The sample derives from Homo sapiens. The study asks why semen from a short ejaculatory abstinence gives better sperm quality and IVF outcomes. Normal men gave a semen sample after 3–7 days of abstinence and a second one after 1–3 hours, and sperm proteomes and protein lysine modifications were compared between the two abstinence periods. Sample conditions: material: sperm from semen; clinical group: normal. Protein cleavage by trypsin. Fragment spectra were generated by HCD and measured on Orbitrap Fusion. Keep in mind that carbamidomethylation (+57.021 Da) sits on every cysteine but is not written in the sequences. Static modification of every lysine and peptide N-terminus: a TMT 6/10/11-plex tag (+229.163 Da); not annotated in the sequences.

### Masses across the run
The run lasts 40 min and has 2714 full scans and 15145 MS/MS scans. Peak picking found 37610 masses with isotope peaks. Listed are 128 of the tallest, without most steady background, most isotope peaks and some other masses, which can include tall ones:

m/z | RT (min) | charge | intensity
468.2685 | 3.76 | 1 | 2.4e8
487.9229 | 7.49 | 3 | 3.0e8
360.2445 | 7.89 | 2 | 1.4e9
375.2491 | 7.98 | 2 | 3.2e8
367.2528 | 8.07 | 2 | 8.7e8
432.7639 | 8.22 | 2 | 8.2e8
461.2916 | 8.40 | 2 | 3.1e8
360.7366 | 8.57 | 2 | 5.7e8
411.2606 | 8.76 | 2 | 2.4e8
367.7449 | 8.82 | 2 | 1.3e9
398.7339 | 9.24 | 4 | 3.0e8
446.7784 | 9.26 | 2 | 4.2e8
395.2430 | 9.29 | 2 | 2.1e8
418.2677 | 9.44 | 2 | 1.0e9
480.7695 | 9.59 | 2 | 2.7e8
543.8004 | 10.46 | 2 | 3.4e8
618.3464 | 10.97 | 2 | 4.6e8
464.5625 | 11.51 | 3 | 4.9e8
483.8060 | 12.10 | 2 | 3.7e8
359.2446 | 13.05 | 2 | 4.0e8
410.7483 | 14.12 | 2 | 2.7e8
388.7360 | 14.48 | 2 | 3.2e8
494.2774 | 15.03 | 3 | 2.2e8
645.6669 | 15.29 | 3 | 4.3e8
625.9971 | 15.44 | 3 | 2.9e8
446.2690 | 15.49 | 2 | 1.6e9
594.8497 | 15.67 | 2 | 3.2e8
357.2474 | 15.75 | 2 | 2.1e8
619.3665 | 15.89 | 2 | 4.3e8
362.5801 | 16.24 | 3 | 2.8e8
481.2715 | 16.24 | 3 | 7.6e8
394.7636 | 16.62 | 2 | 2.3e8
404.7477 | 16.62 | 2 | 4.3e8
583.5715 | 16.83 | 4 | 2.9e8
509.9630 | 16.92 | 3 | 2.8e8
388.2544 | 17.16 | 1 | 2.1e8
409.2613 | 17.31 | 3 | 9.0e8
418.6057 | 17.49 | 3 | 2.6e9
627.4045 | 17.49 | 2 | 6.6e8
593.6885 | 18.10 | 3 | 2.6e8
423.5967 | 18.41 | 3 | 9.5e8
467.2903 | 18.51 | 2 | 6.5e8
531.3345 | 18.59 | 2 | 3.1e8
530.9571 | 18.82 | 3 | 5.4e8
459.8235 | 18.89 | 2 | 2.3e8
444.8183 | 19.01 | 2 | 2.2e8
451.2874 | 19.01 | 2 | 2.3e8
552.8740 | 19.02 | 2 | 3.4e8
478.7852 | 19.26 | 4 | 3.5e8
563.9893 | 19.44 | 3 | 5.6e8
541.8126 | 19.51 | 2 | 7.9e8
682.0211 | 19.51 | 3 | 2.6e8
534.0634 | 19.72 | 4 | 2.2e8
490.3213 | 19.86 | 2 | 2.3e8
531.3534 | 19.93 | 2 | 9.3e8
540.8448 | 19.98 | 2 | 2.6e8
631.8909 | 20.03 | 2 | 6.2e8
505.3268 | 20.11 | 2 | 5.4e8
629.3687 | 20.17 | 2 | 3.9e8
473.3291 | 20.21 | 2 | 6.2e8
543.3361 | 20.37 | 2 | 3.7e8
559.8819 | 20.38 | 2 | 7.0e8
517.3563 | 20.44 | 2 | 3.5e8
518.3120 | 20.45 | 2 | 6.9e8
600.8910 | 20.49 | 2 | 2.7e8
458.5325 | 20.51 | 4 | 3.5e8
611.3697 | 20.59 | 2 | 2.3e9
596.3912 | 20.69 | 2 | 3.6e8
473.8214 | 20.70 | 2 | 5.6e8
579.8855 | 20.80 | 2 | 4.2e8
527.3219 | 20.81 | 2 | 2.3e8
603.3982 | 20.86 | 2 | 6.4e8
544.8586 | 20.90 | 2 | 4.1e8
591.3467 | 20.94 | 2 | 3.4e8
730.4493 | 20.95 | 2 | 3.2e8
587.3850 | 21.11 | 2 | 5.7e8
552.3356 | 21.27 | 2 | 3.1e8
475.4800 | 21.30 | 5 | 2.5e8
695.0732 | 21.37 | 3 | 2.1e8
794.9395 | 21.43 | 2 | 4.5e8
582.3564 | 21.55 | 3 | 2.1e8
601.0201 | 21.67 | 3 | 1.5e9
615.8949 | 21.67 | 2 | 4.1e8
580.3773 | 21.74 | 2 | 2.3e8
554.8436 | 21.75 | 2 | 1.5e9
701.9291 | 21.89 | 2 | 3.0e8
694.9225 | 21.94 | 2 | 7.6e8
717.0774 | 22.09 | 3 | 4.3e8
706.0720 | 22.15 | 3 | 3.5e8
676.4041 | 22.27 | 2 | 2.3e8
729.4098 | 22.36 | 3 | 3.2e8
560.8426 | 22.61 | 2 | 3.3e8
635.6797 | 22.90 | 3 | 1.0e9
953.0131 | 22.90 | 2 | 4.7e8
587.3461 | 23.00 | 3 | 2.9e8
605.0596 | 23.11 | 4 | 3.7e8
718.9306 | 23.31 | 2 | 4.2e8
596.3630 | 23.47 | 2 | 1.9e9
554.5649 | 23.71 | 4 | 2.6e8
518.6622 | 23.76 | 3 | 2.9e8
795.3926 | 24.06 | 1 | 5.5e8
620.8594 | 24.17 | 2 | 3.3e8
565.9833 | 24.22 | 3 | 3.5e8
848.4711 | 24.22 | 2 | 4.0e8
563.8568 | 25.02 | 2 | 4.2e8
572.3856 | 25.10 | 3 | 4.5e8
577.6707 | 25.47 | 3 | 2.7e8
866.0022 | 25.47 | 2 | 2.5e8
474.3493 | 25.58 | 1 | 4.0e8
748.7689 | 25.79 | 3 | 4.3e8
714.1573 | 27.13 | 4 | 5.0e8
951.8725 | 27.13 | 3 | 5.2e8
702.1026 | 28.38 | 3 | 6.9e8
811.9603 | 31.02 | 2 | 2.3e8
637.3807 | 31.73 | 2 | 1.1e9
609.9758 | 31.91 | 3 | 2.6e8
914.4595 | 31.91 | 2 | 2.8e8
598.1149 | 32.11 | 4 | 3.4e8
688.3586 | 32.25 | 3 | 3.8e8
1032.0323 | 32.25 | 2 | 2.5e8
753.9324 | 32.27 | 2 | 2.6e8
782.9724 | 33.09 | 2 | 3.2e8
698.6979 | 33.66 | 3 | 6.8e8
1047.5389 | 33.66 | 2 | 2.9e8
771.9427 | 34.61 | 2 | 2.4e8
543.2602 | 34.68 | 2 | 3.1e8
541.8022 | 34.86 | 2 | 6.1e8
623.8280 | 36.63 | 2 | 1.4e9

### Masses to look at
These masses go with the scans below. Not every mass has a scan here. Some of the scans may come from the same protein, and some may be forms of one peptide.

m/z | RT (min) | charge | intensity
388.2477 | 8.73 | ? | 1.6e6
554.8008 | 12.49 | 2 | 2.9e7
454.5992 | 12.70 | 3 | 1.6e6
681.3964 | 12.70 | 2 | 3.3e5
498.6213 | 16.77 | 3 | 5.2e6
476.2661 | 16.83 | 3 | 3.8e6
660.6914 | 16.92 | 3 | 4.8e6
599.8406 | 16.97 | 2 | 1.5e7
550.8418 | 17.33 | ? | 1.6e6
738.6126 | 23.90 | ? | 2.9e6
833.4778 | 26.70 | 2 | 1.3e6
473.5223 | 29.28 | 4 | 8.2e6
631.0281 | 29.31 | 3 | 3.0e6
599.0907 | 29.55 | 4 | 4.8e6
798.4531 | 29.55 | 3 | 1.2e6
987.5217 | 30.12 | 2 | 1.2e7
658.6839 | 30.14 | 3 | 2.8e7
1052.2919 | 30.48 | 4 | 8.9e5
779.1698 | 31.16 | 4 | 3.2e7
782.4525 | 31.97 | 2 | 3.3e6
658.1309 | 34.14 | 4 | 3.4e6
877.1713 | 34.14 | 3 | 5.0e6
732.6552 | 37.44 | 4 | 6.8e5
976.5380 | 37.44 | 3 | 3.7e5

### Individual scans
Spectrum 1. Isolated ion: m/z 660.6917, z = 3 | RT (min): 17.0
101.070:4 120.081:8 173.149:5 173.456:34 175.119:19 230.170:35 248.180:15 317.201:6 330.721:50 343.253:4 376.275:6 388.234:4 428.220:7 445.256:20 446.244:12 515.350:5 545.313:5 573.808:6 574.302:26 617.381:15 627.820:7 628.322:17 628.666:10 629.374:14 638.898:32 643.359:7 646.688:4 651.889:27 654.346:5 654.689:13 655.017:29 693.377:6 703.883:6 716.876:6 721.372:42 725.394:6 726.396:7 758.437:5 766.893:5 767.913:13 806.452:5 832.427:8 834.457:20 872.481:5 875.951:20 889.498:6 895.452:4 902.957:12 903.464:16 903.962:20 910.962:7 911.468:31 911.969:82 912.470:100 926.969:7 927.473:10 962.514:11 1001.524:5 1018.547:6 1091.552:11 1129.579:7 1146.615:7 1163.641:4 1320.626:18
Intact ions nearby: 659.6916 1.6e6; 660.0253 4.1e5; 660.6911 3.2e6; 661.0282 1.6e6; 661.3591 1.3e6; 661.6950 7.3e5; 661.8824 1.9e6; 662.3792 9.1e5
Assigned peaks:
immonium Q 101.070
immonium F 120.081
y_1 175.119
tag ion 230.170
b_1 317.201
y_3++ 330.721
y_4++ 388.234
y_5++ 445.256
b_2 446.244
y_2-NH3 515.350
y_7++ 573.808
b_3 574.302
precursor-H2O+++ 654.689
precursor-NH3+++ 655.017
a_4 693.377
y_9++ 703.883
b_4 721.372
y_4-NH3 758.437
y_10++ 767.913
y_11++ 832.427
b_5 834.457
y_5-NH3 872.481
y_5 889.498
b_6 962.514
y_6-NH3 1001.524
y_6 1018.547
b_7 1091.552
y_7-NH3 1129.579
y_7 1146.615
b_9 1320.626
Candidate: SEQFIQENDQKR [0.99]

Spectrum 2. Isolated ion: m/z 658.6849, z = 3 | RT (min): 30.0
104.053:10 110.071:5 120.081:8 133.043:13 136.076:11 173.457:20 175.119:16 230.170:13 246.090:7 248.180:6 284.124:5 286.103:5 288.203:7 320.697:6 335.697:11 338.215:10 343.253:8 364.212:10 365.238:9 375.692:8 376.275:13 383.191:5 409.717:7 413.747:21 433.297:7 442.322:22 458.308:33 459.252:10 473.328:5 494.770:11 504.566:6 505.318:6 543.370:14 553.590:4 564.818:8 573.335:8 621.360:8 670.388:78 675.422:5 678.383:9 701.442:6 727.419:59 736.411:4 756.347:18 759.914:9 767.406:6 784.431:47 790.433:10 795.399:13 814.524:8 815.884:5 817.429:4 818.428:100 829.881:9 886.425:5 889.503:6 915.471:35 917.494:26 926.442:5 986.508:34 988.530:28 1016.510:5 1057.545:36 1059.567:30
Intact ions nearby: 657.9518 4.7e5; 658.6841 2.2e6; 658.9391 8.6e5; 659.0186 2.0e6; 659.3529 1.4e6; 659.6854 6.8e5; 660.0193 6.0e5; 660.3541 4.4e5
Assigned peaks:
immonium M 104.053
immonium C(cam) 133.043
y_1 175.119
tag ion 230.170
int(MN) 246.090
int(PDA) 284.124
y_2 288.203
y_6++ 335.697
b_1 343.253
int(PDAV) 383.191
b_2 442.322
y_4 458.308
b_3 543.370
y_5 573.335
y_6 670.388
y_7-NH3 767.406
y_7 784.431
a_5 790.433
b_5 818.428
a_6 889.503
y_8 915.471
b_6 917.494
y_9 986.508
b_7 988.530
y_10 1057.545
b_8 1059.567
Candidate: LVTDCVAAMNPDAVLR [0.99]

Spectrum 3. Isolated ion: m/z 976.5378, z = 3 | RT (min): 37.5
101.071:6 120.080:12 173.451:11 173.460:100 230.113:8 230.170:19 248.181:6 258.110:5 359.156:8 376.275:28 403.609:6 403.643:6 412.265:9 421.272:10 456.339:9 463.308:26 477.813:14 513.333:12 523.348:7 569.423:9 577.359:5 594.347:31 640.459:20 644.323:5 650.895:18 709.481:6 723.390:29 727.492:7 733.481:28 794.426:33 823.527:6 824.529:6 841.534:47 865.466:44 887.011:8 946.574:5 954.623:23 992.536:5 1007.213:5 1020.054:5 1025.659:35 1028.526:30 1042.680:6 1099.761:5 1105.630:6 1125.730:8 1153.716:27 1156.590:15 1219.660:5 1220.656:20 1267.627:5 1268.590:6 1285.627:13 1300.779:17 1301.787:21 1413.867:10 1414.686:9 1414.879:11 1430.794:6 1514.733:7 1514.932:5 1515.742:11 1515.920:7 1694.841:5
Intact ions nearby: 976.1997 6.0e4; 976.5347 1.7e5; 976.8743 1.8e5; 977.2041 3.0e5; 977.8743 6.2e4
Assigned peaks:
immonium Q 101.071
immonium F 120.080
int(TQ) 230.113
tag ion 230.170
int(QE) 258.110
int(TQE) 359.156
y_1 376.275
b_2 456.339
y_2 463.308
b_3 569.423
y_3 594.347
b_4 640.459
b_5-H2O 709.481
y_4 723.390
b_5 727.492
y_5 794.426
b_6-H2O 823.527
b_6 841.534
y_6 865.466
b_7 954.623
b_8 1025.659
y_7 1028.526
b_9 1153.716
y_8 1156.590
y_9-H2O 1267.627
y_9-NH3 1268.590
y_9 1285.627
b_10 1300.779
b_10 M+1 1301.787
b_11 1413.867
b_11 M+1 1414.879
y_11 1514.733
b_12 1514.932
y_11 M+1 1515.742
Candidate: ILLASNLAQFLTQEQYAAEMSK [0.99]

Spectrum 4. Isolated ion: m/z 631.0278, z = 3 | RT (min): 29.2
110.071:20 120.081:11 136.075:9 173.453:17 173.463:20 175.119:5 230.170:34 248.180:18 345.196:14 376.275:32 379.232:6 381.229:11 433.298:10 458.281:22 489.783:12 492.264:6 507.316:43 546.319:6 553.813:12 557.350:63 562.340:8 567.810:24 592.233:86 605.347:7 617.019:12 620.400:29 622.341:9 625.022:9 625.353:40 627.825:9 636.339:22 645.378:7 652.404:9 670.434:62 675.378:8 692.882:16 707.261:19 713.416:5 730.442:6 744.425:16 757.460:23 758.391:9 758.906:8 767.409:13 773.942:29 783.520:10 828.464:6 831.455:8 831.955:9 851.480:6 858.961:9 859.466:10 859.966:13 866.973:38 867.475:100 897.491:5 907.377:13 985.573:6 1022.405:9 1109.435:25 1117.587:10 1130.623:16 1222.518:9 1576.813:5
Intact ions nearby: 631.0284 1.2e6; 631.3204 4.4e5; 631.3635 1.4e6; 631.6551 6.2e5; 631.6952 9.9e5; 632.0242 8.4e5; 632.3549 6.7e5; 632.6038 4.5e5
Assigned peaks:
immonium H 110.071
immonium F 120.081
tag ion 230.170
b_1 345.196
y_1 376.275
y_4++ 379.232
b_4++ 381.229
b_2 492.264
y_2 507.316
b_7++ 567.810
b_3 605.347
y_3 620.400
precursor-H2O+++ 625.022
precursor-NH3+++ 625.353
b_8-NH3++ 627.825
b_8++ 636.339
b_9++ 692.882
b_4-NH3 744.425
y_4 757.460
y_10++ 773.942
b_7-NH3 1117.587
y_7 1130.623
Candidate: DFLRPFEHIMK [0.99]

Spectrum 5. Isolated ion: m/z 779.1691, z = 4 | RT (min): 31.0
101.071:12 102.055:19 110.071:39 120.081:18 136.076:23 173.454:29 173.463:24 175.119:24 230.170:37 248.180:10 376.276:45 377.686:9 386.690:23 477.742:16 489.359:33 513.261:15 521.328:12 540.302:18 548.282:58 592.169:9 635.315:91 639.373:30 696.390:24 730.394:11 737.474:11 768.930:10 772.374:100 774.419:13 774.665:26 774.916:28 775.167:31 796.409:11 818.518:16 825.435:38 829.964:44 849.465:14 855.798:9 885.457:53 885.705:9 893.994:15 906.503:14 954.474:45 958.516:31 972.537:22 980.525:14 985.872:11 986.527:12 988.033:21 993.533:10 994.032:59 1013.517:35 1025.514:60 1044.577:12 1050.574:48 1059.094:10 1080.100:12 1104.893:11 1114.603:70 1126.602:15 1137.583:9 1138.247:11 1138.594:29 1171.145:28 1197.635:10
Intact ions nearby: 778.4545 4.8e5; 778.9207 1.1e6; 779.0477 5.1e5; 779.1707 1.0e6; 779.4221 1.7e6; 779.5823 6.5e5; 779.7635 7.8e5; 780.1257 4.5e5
Assigned peaks: no ion series assigned
Candidate: none found

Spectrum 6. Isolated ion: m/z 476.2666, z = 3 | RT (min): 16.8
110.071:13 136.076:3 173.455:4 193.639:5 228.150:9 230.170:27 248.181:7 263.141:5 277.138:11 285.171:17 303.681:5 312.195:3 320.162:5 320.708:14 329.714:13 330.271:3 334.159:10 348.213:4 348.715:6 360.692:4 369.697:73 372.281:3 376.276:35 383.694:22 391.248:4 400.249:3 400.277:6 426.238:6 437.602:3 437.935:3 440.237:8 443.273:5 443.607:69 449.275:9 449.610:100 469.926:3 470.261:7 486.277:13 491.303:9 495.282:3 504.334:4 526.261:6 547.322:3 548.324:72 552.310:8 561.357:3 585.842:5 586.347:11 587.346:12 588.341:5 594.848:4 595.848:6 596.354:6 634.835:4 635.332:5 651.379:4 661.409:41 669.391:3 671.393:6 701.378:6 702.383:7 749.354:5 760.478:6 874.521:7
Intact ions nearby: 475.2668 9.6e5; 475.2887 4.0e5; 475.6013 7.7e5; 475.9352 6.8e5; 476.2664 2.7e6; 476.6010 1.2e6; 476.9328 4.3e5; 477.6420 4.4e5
Assigned peaks:
tag ion 230.170
y_1 376.276
precursor-H2O+++ 470.261
y_2 491.303
y_3 548.324
y_4 661.409
Candidate: SSTSSSLGDK [0.45]

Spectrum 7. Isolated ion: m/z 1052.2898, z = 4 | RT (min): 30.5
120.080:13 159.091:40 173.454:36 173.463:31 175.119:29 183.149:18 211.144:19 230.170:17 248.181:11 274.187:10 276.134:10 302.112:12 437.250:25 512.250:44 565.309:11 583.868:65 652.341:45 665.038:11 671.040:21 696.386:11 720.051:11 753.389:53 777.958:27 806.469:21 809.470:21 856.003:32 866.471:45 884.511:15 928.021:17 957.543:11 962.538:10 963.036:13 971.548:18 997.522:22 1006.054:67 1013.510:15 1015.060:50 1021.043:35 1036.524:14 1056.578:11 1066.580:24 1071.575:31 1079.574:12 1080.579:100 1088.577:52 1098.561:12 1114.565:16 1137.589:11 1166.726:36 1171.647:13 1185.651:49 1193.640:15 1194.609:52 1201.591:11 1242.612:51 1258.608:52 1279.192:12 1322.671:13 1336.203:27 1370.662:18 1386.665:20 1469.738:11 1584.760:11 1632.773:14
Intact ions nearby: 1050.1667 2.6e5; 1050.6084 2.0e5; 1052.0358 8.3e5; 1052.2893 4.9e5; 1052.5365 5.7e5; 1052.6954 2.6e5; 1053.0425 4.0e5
Assigned peaks: no ion series assigned
Candidate: not identified

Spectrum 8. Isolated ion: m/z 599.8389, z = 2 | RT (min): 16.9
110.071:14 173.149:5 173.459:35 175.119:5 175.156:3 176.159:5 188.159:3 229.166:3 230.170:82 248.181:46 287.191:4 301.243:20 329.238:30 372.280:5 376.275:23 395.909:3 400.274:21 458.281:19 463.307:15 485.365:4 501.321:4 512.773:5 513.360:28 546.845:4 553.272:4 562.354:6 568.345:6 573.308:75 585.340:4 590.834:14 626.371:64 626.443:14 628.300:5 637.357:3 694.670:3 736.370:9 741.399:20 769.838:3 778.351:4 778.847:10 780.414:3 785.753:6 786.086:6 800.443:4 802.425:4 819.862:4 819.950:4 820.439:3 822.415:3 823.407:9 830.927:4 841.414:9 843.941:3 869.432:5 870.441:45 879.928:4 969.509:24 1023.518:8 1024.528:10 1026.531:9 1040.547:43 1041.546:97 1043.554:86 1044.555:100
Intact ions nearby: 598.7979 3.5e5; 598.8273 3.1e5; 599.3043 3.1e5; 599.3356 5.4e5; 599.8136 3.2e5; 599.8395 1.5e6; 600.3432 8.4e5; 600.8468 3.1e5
Assigned peaks: no ion series assigned
Candidate: unidentified

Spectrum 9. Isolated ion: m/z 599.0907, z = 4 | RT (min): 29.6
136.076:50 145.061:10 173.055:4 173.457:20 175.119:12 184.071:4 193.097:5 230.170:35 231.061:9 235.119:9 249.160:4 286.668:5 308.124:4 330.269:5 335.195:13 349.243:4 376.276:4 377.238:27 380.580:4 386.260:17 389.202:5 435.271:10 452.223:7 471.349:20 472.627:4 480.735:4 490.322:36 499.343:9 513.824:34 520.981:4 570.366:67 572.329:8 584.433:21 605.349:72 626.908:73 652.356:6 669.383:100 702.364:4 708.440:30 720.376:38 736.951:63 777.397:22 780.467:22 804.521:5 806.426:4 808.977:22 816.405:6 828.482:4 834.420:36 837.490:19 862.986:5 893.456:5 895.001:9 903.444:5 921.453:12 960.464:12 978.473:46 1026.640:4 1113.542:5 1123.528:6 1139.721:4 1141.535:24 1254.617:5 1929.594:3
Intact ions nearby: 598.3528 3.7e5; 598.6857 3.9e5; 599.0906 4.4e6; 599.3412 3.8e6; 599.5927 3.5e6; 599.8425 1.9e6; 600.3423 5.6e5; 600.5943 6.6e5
Assigned peaks:
immonium Y 136.076
int(GS) 145.061
int(N(deam)G) 173.055
y_1 175.119
tag ion 230.170
int(DN(deam)) 231.061
int(PH) 235.119
y_4++ 286.668
int(SGY) 308.124
y_5++ 335.195
a_1 349.243
b_1 377.238
y_7+++ 380.580
y_3 435.271
int(LK) 471.349
y_9+++ 472.627
b_2 490.322
y_6++ 513.824
y_7++ 570.366
y_4 572.329
int(ILK) 584.433
b_3 605.349
y_8++ 626.908
y_5-NH3 652.356
y_5 669.383
b_4-H2O 702.364
y_9++ 708.440
b_4 720.376
y_10++ 736.951
b_5 777.397
y_11++ 780.467
a_6 806.426
y_12++ 808.977
b_6-H2O 816.405
y_13-H2O++ 828.482
b_6 834.420
y_13++ 837.490
b_12++ 862.986
a_7 893.456
y_14++ 895.001
b_7-H2O 903.444
b_7 921.453
b_8-H2O 960.464
b_8 978.473
y_6 1026.640
a_9 1113.542
b_9-H2O 1123.528
y_7 1139.721
b_9 1141.535
b_10 1254.617
Candidate: FLDN(deam)GGSGYILKPHFLR [0.99]

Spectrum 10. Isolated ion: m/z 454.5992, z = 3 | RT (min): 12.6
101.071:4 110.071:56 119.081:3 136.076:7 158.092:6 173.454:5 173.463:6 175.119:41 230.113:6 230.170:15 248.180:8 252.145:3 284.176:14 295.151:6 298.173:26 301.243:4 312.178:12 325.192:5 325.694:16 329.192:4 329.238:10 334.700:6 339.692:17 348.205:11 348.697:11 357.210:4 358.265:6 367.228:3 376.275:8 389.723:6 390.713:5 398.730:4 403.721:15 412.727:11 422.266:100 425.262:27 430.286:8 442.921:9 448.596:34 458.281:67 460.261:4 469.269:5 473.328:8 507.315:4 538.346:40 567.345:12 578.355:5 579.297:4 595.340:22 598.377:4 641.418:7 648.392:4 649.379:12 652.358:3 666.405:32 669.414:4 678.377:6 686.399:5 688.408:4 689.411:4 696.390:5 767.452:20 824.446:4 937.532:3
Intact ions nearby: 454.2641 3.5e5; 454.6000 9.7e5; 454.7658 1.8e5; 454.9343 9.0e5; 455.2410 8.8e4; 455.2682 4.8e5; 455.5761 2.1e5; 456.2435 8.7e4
Assigned peaks:
immonium Q 101.071
immonium H 110.071
y_1-NH3 158.092
y_1 175.119
int(TQ) 230.113
tag ion 230.170
y_2-NH3 295.151
b_3++ 298.173
a_1 301.243
y_2 312.178
y_5-NH3++ 325.192
b_1 329.238
b_4-H2O++ 339.692
b_4++ 348.697
b_5-H2O++ 403.721
b_5++ 412.727
y_3 425.262
a_2 430.286
precursor-H2O+++ 448.596
b_2 458.281
b_6-H2O++ 460.261
b_6++ 469.269
y_4 538.346
a_3 567.345
b_3 595.340
y_5-NH3 649.379
y_5 666.405
b_4-H2O 678.377
b_4 696.390
y_6 767.452
b_5 824.446
b_6 937.532
Candidate: VEHTQLLHR [0.99]

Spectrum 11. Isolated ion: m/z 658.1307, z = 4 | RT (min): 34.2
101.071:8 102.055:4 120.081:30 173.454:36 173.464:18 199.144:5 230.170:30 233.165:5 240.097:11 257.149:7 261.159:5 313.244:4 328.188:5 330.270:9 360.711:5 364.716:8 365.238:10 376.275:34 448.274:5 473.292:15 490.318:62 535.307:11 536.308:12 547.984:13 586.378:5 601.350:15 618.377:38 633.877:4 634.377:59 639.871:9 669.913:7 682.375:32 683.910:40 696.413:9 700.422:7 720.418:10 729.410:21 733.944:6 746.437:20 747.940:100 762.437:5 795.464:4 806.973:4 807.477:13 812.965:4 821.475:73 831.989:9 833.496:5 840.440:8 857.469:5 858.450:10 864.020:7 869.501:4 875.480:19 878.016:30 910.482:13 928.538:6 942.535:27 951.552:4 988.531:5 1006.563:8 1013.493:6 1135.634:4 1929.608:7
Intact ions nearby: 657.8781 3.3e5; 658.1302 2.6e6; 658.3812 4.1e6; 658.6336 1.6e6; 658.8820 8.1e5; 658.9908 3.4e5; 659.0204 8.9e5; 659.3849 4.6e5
Assigned peaks:
immonium Q 101.071
immonium E 102.055
immonium F 120.081
tag ion 230.170
int(FI-CO) 233.165
int(FI) 261.159
y_1 376.275
b_2 448.274
y_2-NH3 473.292
y_2 490.318
b_3 535.307
int(IDK) 586.378
y_3-NH3 601.350
y_3 618.377
b_7++ 634.377
b_4 682.375
b_8++ 683.910
int(DKVQ) 700.422
y_4-NH3 729.410
y_4 746.437
b_9++ 747.940
b_5 795.464
b_10-NH3++ 812.965
b_10++ 821.475
y_5-H2O 857.469
y_5-NH3 858.450
b_11-NH3++ 869.501
y_5 875.480
b_11++ 878.016
b_6 910.482
b_12++ 942.535
b_13++ 1006.563
y_7 1135.634
Candidate: FASFIDKVQFLEQQNK [0.99]

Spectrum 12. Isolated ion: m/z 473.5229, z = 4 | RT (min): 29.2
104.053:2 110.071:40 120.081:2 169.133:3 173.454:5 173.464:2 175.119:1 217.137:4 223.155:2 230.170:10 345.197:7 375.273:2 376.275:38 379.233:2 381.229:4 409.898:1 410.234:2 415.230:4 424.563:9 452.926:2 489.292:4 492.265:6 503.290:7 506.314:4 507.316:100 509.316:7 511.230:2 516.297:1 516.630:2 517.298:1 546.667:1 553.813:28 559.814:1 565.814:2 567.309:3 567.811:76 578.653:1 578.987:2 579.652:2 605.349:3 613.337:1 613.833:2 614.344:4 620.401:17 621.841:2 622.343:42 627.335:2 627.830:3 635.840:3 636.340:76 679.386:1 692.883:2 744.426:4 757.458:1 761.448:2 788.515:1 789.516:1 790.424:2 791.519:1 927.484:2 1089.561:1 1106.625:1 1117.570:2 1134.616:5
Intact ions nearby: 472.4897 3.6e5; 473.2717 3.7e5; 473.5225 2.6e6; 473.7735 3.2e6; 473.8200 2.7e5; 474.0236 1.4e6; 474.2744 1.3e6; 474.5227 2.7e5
Same neutral mass as scan 4, at another charge and at about the same time. Recurring here: scan 4's b_7++, b_8++, b_9++, y_1, y_2, y_3, y_4 and y_4++.
Assigned peaks:
immonium M 104.053
immonium H 110.071
immonium F 120.081
tag ion 230.170
b_1 345.197
y_1 376.275
y_4++ 379.233
b_4++ 381.229
b_8+++ 424.563
b_2 492.265
b_6++ 503.290
y_2 507.316
int(PFEH) 511.230
y_10+++ 516.297
y_10+++ M+1 516.630
y_7++ 565.814
b_7++ 567.811
b_3 605.349
y_3 620.401
b_8-H2O++ 627.335
b_8-NH3++ 627.830
b_8++ 636.340
b_9++ 692.883
b_4-NH3 744.426
y_4 757.458
b_4 761.448
a_7 1106.625
b_7 1134.616
Candidate: DFLRPFEHIMK [0.99]

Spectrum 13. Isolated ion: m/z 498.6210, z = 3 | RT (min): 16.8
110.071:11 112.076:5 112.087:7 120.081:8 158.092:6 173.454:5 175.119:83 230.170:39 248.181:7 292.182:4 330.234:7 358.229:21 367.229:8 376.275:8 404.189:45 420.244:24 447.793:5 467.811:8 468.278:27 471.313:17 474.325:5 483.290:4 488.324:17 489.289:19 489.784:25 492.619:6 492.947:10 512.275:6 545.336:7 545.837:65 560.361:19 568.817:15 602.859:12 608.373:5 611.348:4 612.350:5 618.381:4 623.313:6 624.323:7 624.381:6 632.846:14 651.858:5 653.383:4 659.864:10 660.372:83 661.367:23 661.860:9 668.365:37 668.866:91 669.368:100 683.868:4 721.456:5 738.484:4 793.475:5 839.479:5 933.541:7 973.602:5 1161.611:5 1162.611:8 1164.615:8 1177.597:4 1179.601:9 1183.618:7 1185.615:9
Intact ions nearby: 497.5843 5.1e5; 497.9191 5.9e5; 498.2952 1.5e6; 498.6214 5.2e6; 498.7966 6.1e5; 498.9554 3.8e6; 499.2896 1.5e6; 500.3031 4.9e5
Assigned peaks:
immonium R-NH3 112.087
immonium F 120.081
y_1-NH3 158.092
y_1 175.119
tag ion 230.170
a_1 330.234
b_1 358.229
y_3 404.189
b_2 471.313
b_4++ 488.324
precursor-H2O+++ 492.619
precursor-NH3+++ 492.947
y_6++ 512.275
b_5++ 545.837
y_7++ 568.817
b_6++ 602.859
b_3 618.381
b_7-NH3++ 651.858
b_7++ 660.372
Candidate: QIFKDNDR [0.99]

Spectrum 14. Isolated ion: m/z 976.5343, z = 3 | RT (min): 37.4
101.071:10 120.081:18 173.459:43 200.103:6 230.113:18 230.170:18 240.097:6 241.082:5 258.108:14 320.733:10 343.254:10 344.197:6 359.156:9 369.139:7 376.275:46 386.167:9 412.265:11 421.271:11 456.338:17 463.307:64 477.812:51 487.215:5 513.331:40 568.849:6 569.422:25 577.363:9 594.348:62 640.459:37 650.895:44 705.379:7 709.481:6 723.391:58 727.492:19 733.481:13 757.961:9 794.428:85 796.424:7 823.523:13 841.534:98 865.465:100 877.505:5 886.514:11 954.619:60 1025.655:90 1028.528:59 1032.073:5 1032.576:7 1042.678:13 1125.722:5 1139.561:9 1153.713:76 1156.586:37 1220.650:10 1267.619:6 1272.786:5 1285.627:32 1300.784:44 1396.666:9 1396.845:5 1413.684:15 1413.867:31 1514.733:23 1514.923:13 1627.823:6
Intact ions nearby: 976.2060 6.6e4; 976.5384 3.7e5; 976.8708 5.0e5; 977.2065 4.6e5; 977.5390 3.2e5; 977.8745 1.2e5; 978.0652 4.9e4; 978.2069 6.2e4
Same precursor as scan 3 and at about the same time. Recurring here: that scan's y_3, y_4, y_5, y_6, y_7, y_8, y_9 and y_11.
Assigned peaks:
immonium Q 101.071
immonium F 120.081
int(AQ) 200.103
int(TQ) 230.113
tag ion 230.170
int(QE-H2O) 240.097
int(QE) 258.108
b_1 343.254
int(TQE) 359.156
y_1 376.275
int(QEQ) 386.167
b_2 456.338
y_2 463.307
int(TQEQ) 487.215
b_3 569.422
y_3 594.348
b_4 640.459
y_4-H2O 705.379
b_5-H2O 709.481
y_4 723.391
b_5 727.492
y_5 794.428
b_6-H2O 823.523
b_6 841.534
y_6 865.465
b_7 954.619
b_8 1025.655
y_7 1028.528
a_9 1125.722
y_8-NH3 1139.561
b_9 1153.713
y_8 1156.586
y_9-H2O 1267.619
a_10 1272.786
y_9 1285.627
b_10 1300.784
y_10-NH3 1396.666
b_11-NH3 1396.845
y_10 1413.684
b_11 1413.867
y_11 1514.733
b_12 1514.923
y_12 1627.823
Candidate: ILLASNLAQFLTQEQYAAEMSK [0.99]

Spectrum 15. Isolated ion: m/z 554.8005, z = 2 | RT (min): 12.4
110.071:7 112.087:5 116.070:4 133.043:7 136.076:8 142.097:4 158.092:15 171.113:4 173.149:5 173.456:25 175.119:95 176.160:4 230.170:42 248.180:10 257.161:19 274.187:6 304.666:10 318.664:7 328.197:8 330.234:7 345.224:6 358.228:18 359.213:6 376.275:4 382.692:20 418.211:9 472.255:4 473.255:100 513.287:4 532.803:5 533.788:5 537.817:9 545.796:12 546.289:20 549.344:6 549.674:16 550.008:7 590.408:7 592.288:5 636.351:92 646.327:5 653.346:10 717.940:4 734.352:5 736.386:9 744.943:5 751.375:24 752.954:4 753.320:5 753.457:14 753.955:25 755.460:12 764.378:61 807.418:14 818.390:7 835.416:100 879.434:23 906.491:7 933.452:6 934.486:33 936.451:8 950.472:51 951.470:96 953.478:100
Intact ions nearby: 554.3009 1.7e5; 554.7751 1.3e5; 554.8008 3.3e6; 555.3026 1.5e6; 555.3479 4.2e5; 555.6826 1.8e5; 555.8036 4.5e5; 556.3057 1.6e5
Assigned peaks:
immonium R-NH3 112.087
immonium Y 136.076
y_1-NH3 158.092
int(AV) 171.113
y_1 175.119
tag ion 230.170
y_2-NH3 257.161
y_2 274.187
y_3-NH3 328.197
a_1 330.234
y_3 345.224
b_1 358.228
b_2 473.255
precursor-H2O++ 545.796
precursor-NH3++ 546.289
y_5 636.351
y_6-NH3 734.352
a_4 736.386
y_6 751.375
b_4 764.378
a_5 807.418
b_5-NH3 818.390
b_5 835.416
a_6 906.491
b_6 934.486
Candidate: QDYQAVR [0.95]

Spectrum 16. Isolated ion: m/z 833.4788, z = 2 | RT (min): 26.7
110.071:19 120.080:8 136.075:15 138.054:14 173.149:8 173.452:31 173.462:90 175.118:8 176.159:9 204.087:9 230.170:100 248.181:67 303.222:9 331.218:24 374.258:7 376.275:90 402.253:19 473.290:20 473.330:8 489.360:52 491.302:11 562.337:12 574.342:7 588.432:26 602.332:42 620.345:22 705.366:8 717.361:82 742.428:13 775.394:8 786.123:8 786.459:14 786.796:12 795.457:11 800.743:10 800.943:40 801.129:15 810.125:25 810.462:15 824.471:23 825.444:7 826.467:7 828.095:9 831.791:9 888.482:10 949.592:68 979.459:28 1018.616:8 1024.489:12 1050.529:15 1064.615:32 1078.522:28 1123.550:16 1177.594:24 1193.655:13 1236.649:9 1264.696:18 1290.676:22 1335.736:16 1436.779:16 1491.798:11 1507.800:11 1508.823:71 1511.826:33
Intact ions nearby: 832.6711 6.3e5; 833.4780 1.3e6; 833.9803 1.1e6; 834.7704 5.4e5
Assigned peaks:
immonium F 120.080
tag ion 230.170
a_1 303.222
b_1 331.218
a_2 374.258
y_1 376.275
b_2 402.253
b_3 473.290
y_2 489.360
a_4 574.342
y_3 588.432
b_4 602.332
b_5 717.361
precursor-H2O++ 824.471
y_6 949.592
b_7 979.459
a_8 1050.529
y_7 1064.615
b_8 1078.522
b_9 1177.594
y_8 1193.655
y_9 1264.696
b_10 1290.676
y_10 1335.736
Candidate: TAAEN(deam)DFVVLK [0.99]

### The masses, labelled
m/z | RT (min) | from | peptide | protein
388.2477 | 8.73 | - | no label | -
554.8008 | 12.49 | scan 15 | QDYQAVR | ATP2B4
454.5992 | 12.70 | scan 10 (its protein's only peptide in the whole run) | VEHTQLLHR | CCDC166 (rests on one peptide)
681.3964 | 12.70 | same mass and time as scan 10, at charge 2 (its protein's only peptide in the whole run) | VEHTQLLHR | CCDC166 (rests on one peptide)
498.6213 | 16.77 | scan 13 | QIFKDNDR | PLCZ1
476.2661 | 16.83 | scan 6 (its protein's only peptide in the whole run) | SSTSSSLGDK (only a guess) | KCNA4, if the peptide is right (rests on one peptide)
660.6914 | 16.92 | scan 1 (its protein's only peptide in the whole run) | SEQFIQENDQKR | CCDC42 (rests on one peptide)
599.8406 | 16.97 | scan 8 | no label | -
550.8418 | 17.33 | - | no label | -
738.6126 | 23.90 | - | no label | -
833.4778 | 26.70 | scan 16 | TAAEN(deam)DFVVLK | KRT4 (or a close relative), a contaminant
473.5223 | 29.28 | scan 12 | DFLRPFEHIMK | ARFGEF1 (or a close relative)
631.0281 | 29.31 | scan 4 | DFLRPFEHIMK | ARFGEF1 (or a close relative)
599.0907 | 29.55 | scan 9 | FLDN(deam)GGSGYILKPHFLR | PLCZ1
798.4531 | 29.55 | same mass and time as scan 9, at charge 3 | FLDN(deam)GGSGYILKPHFLR | PLCZ1
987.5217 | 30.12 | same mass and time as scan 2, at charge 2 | LVTDCVAAMNPDAVLR | BPNT1
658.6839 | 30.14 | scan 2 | LVTDCVAAMNPDAVLR | BPNT1
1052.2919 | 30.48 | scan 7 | no label | -
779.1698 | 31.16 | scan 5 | no label | -
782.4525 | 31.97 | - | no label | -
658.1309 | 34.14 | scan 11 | FASFIDKVQFLEQQNK | KRT4 (or a close relative), a contaminant
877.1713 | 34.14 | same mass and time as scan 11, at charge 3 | FASFIDKVQFLEQQNK | KRT4 (or a close relative), a contaminant
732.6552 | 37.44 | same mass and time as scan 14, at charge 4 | ILLASNLAQFLTQEQYAAEMSK | PLCZ1
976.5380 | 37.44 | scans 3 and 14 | ILLASNLAQFLTQEQYAAEMSK | PLCZ1

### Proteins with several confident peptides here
- Scans 3, 9, 13 and 14: 3 peptides of 1-phosphatidylinositol 4,5-bisphosphate phosphodiesterase zeta-1 (PLCZ1, Q86YW0). These scans cover residues 42-49, 86-107 and 449-465 of its 608 residues.
- Scans 11 and 16: 2 peptides of Keratin, type II cytoskeletal 4 (KRT4, P19013), a common contaminant. These scans cover residues 148-163 and 235-245 of its 520 residues.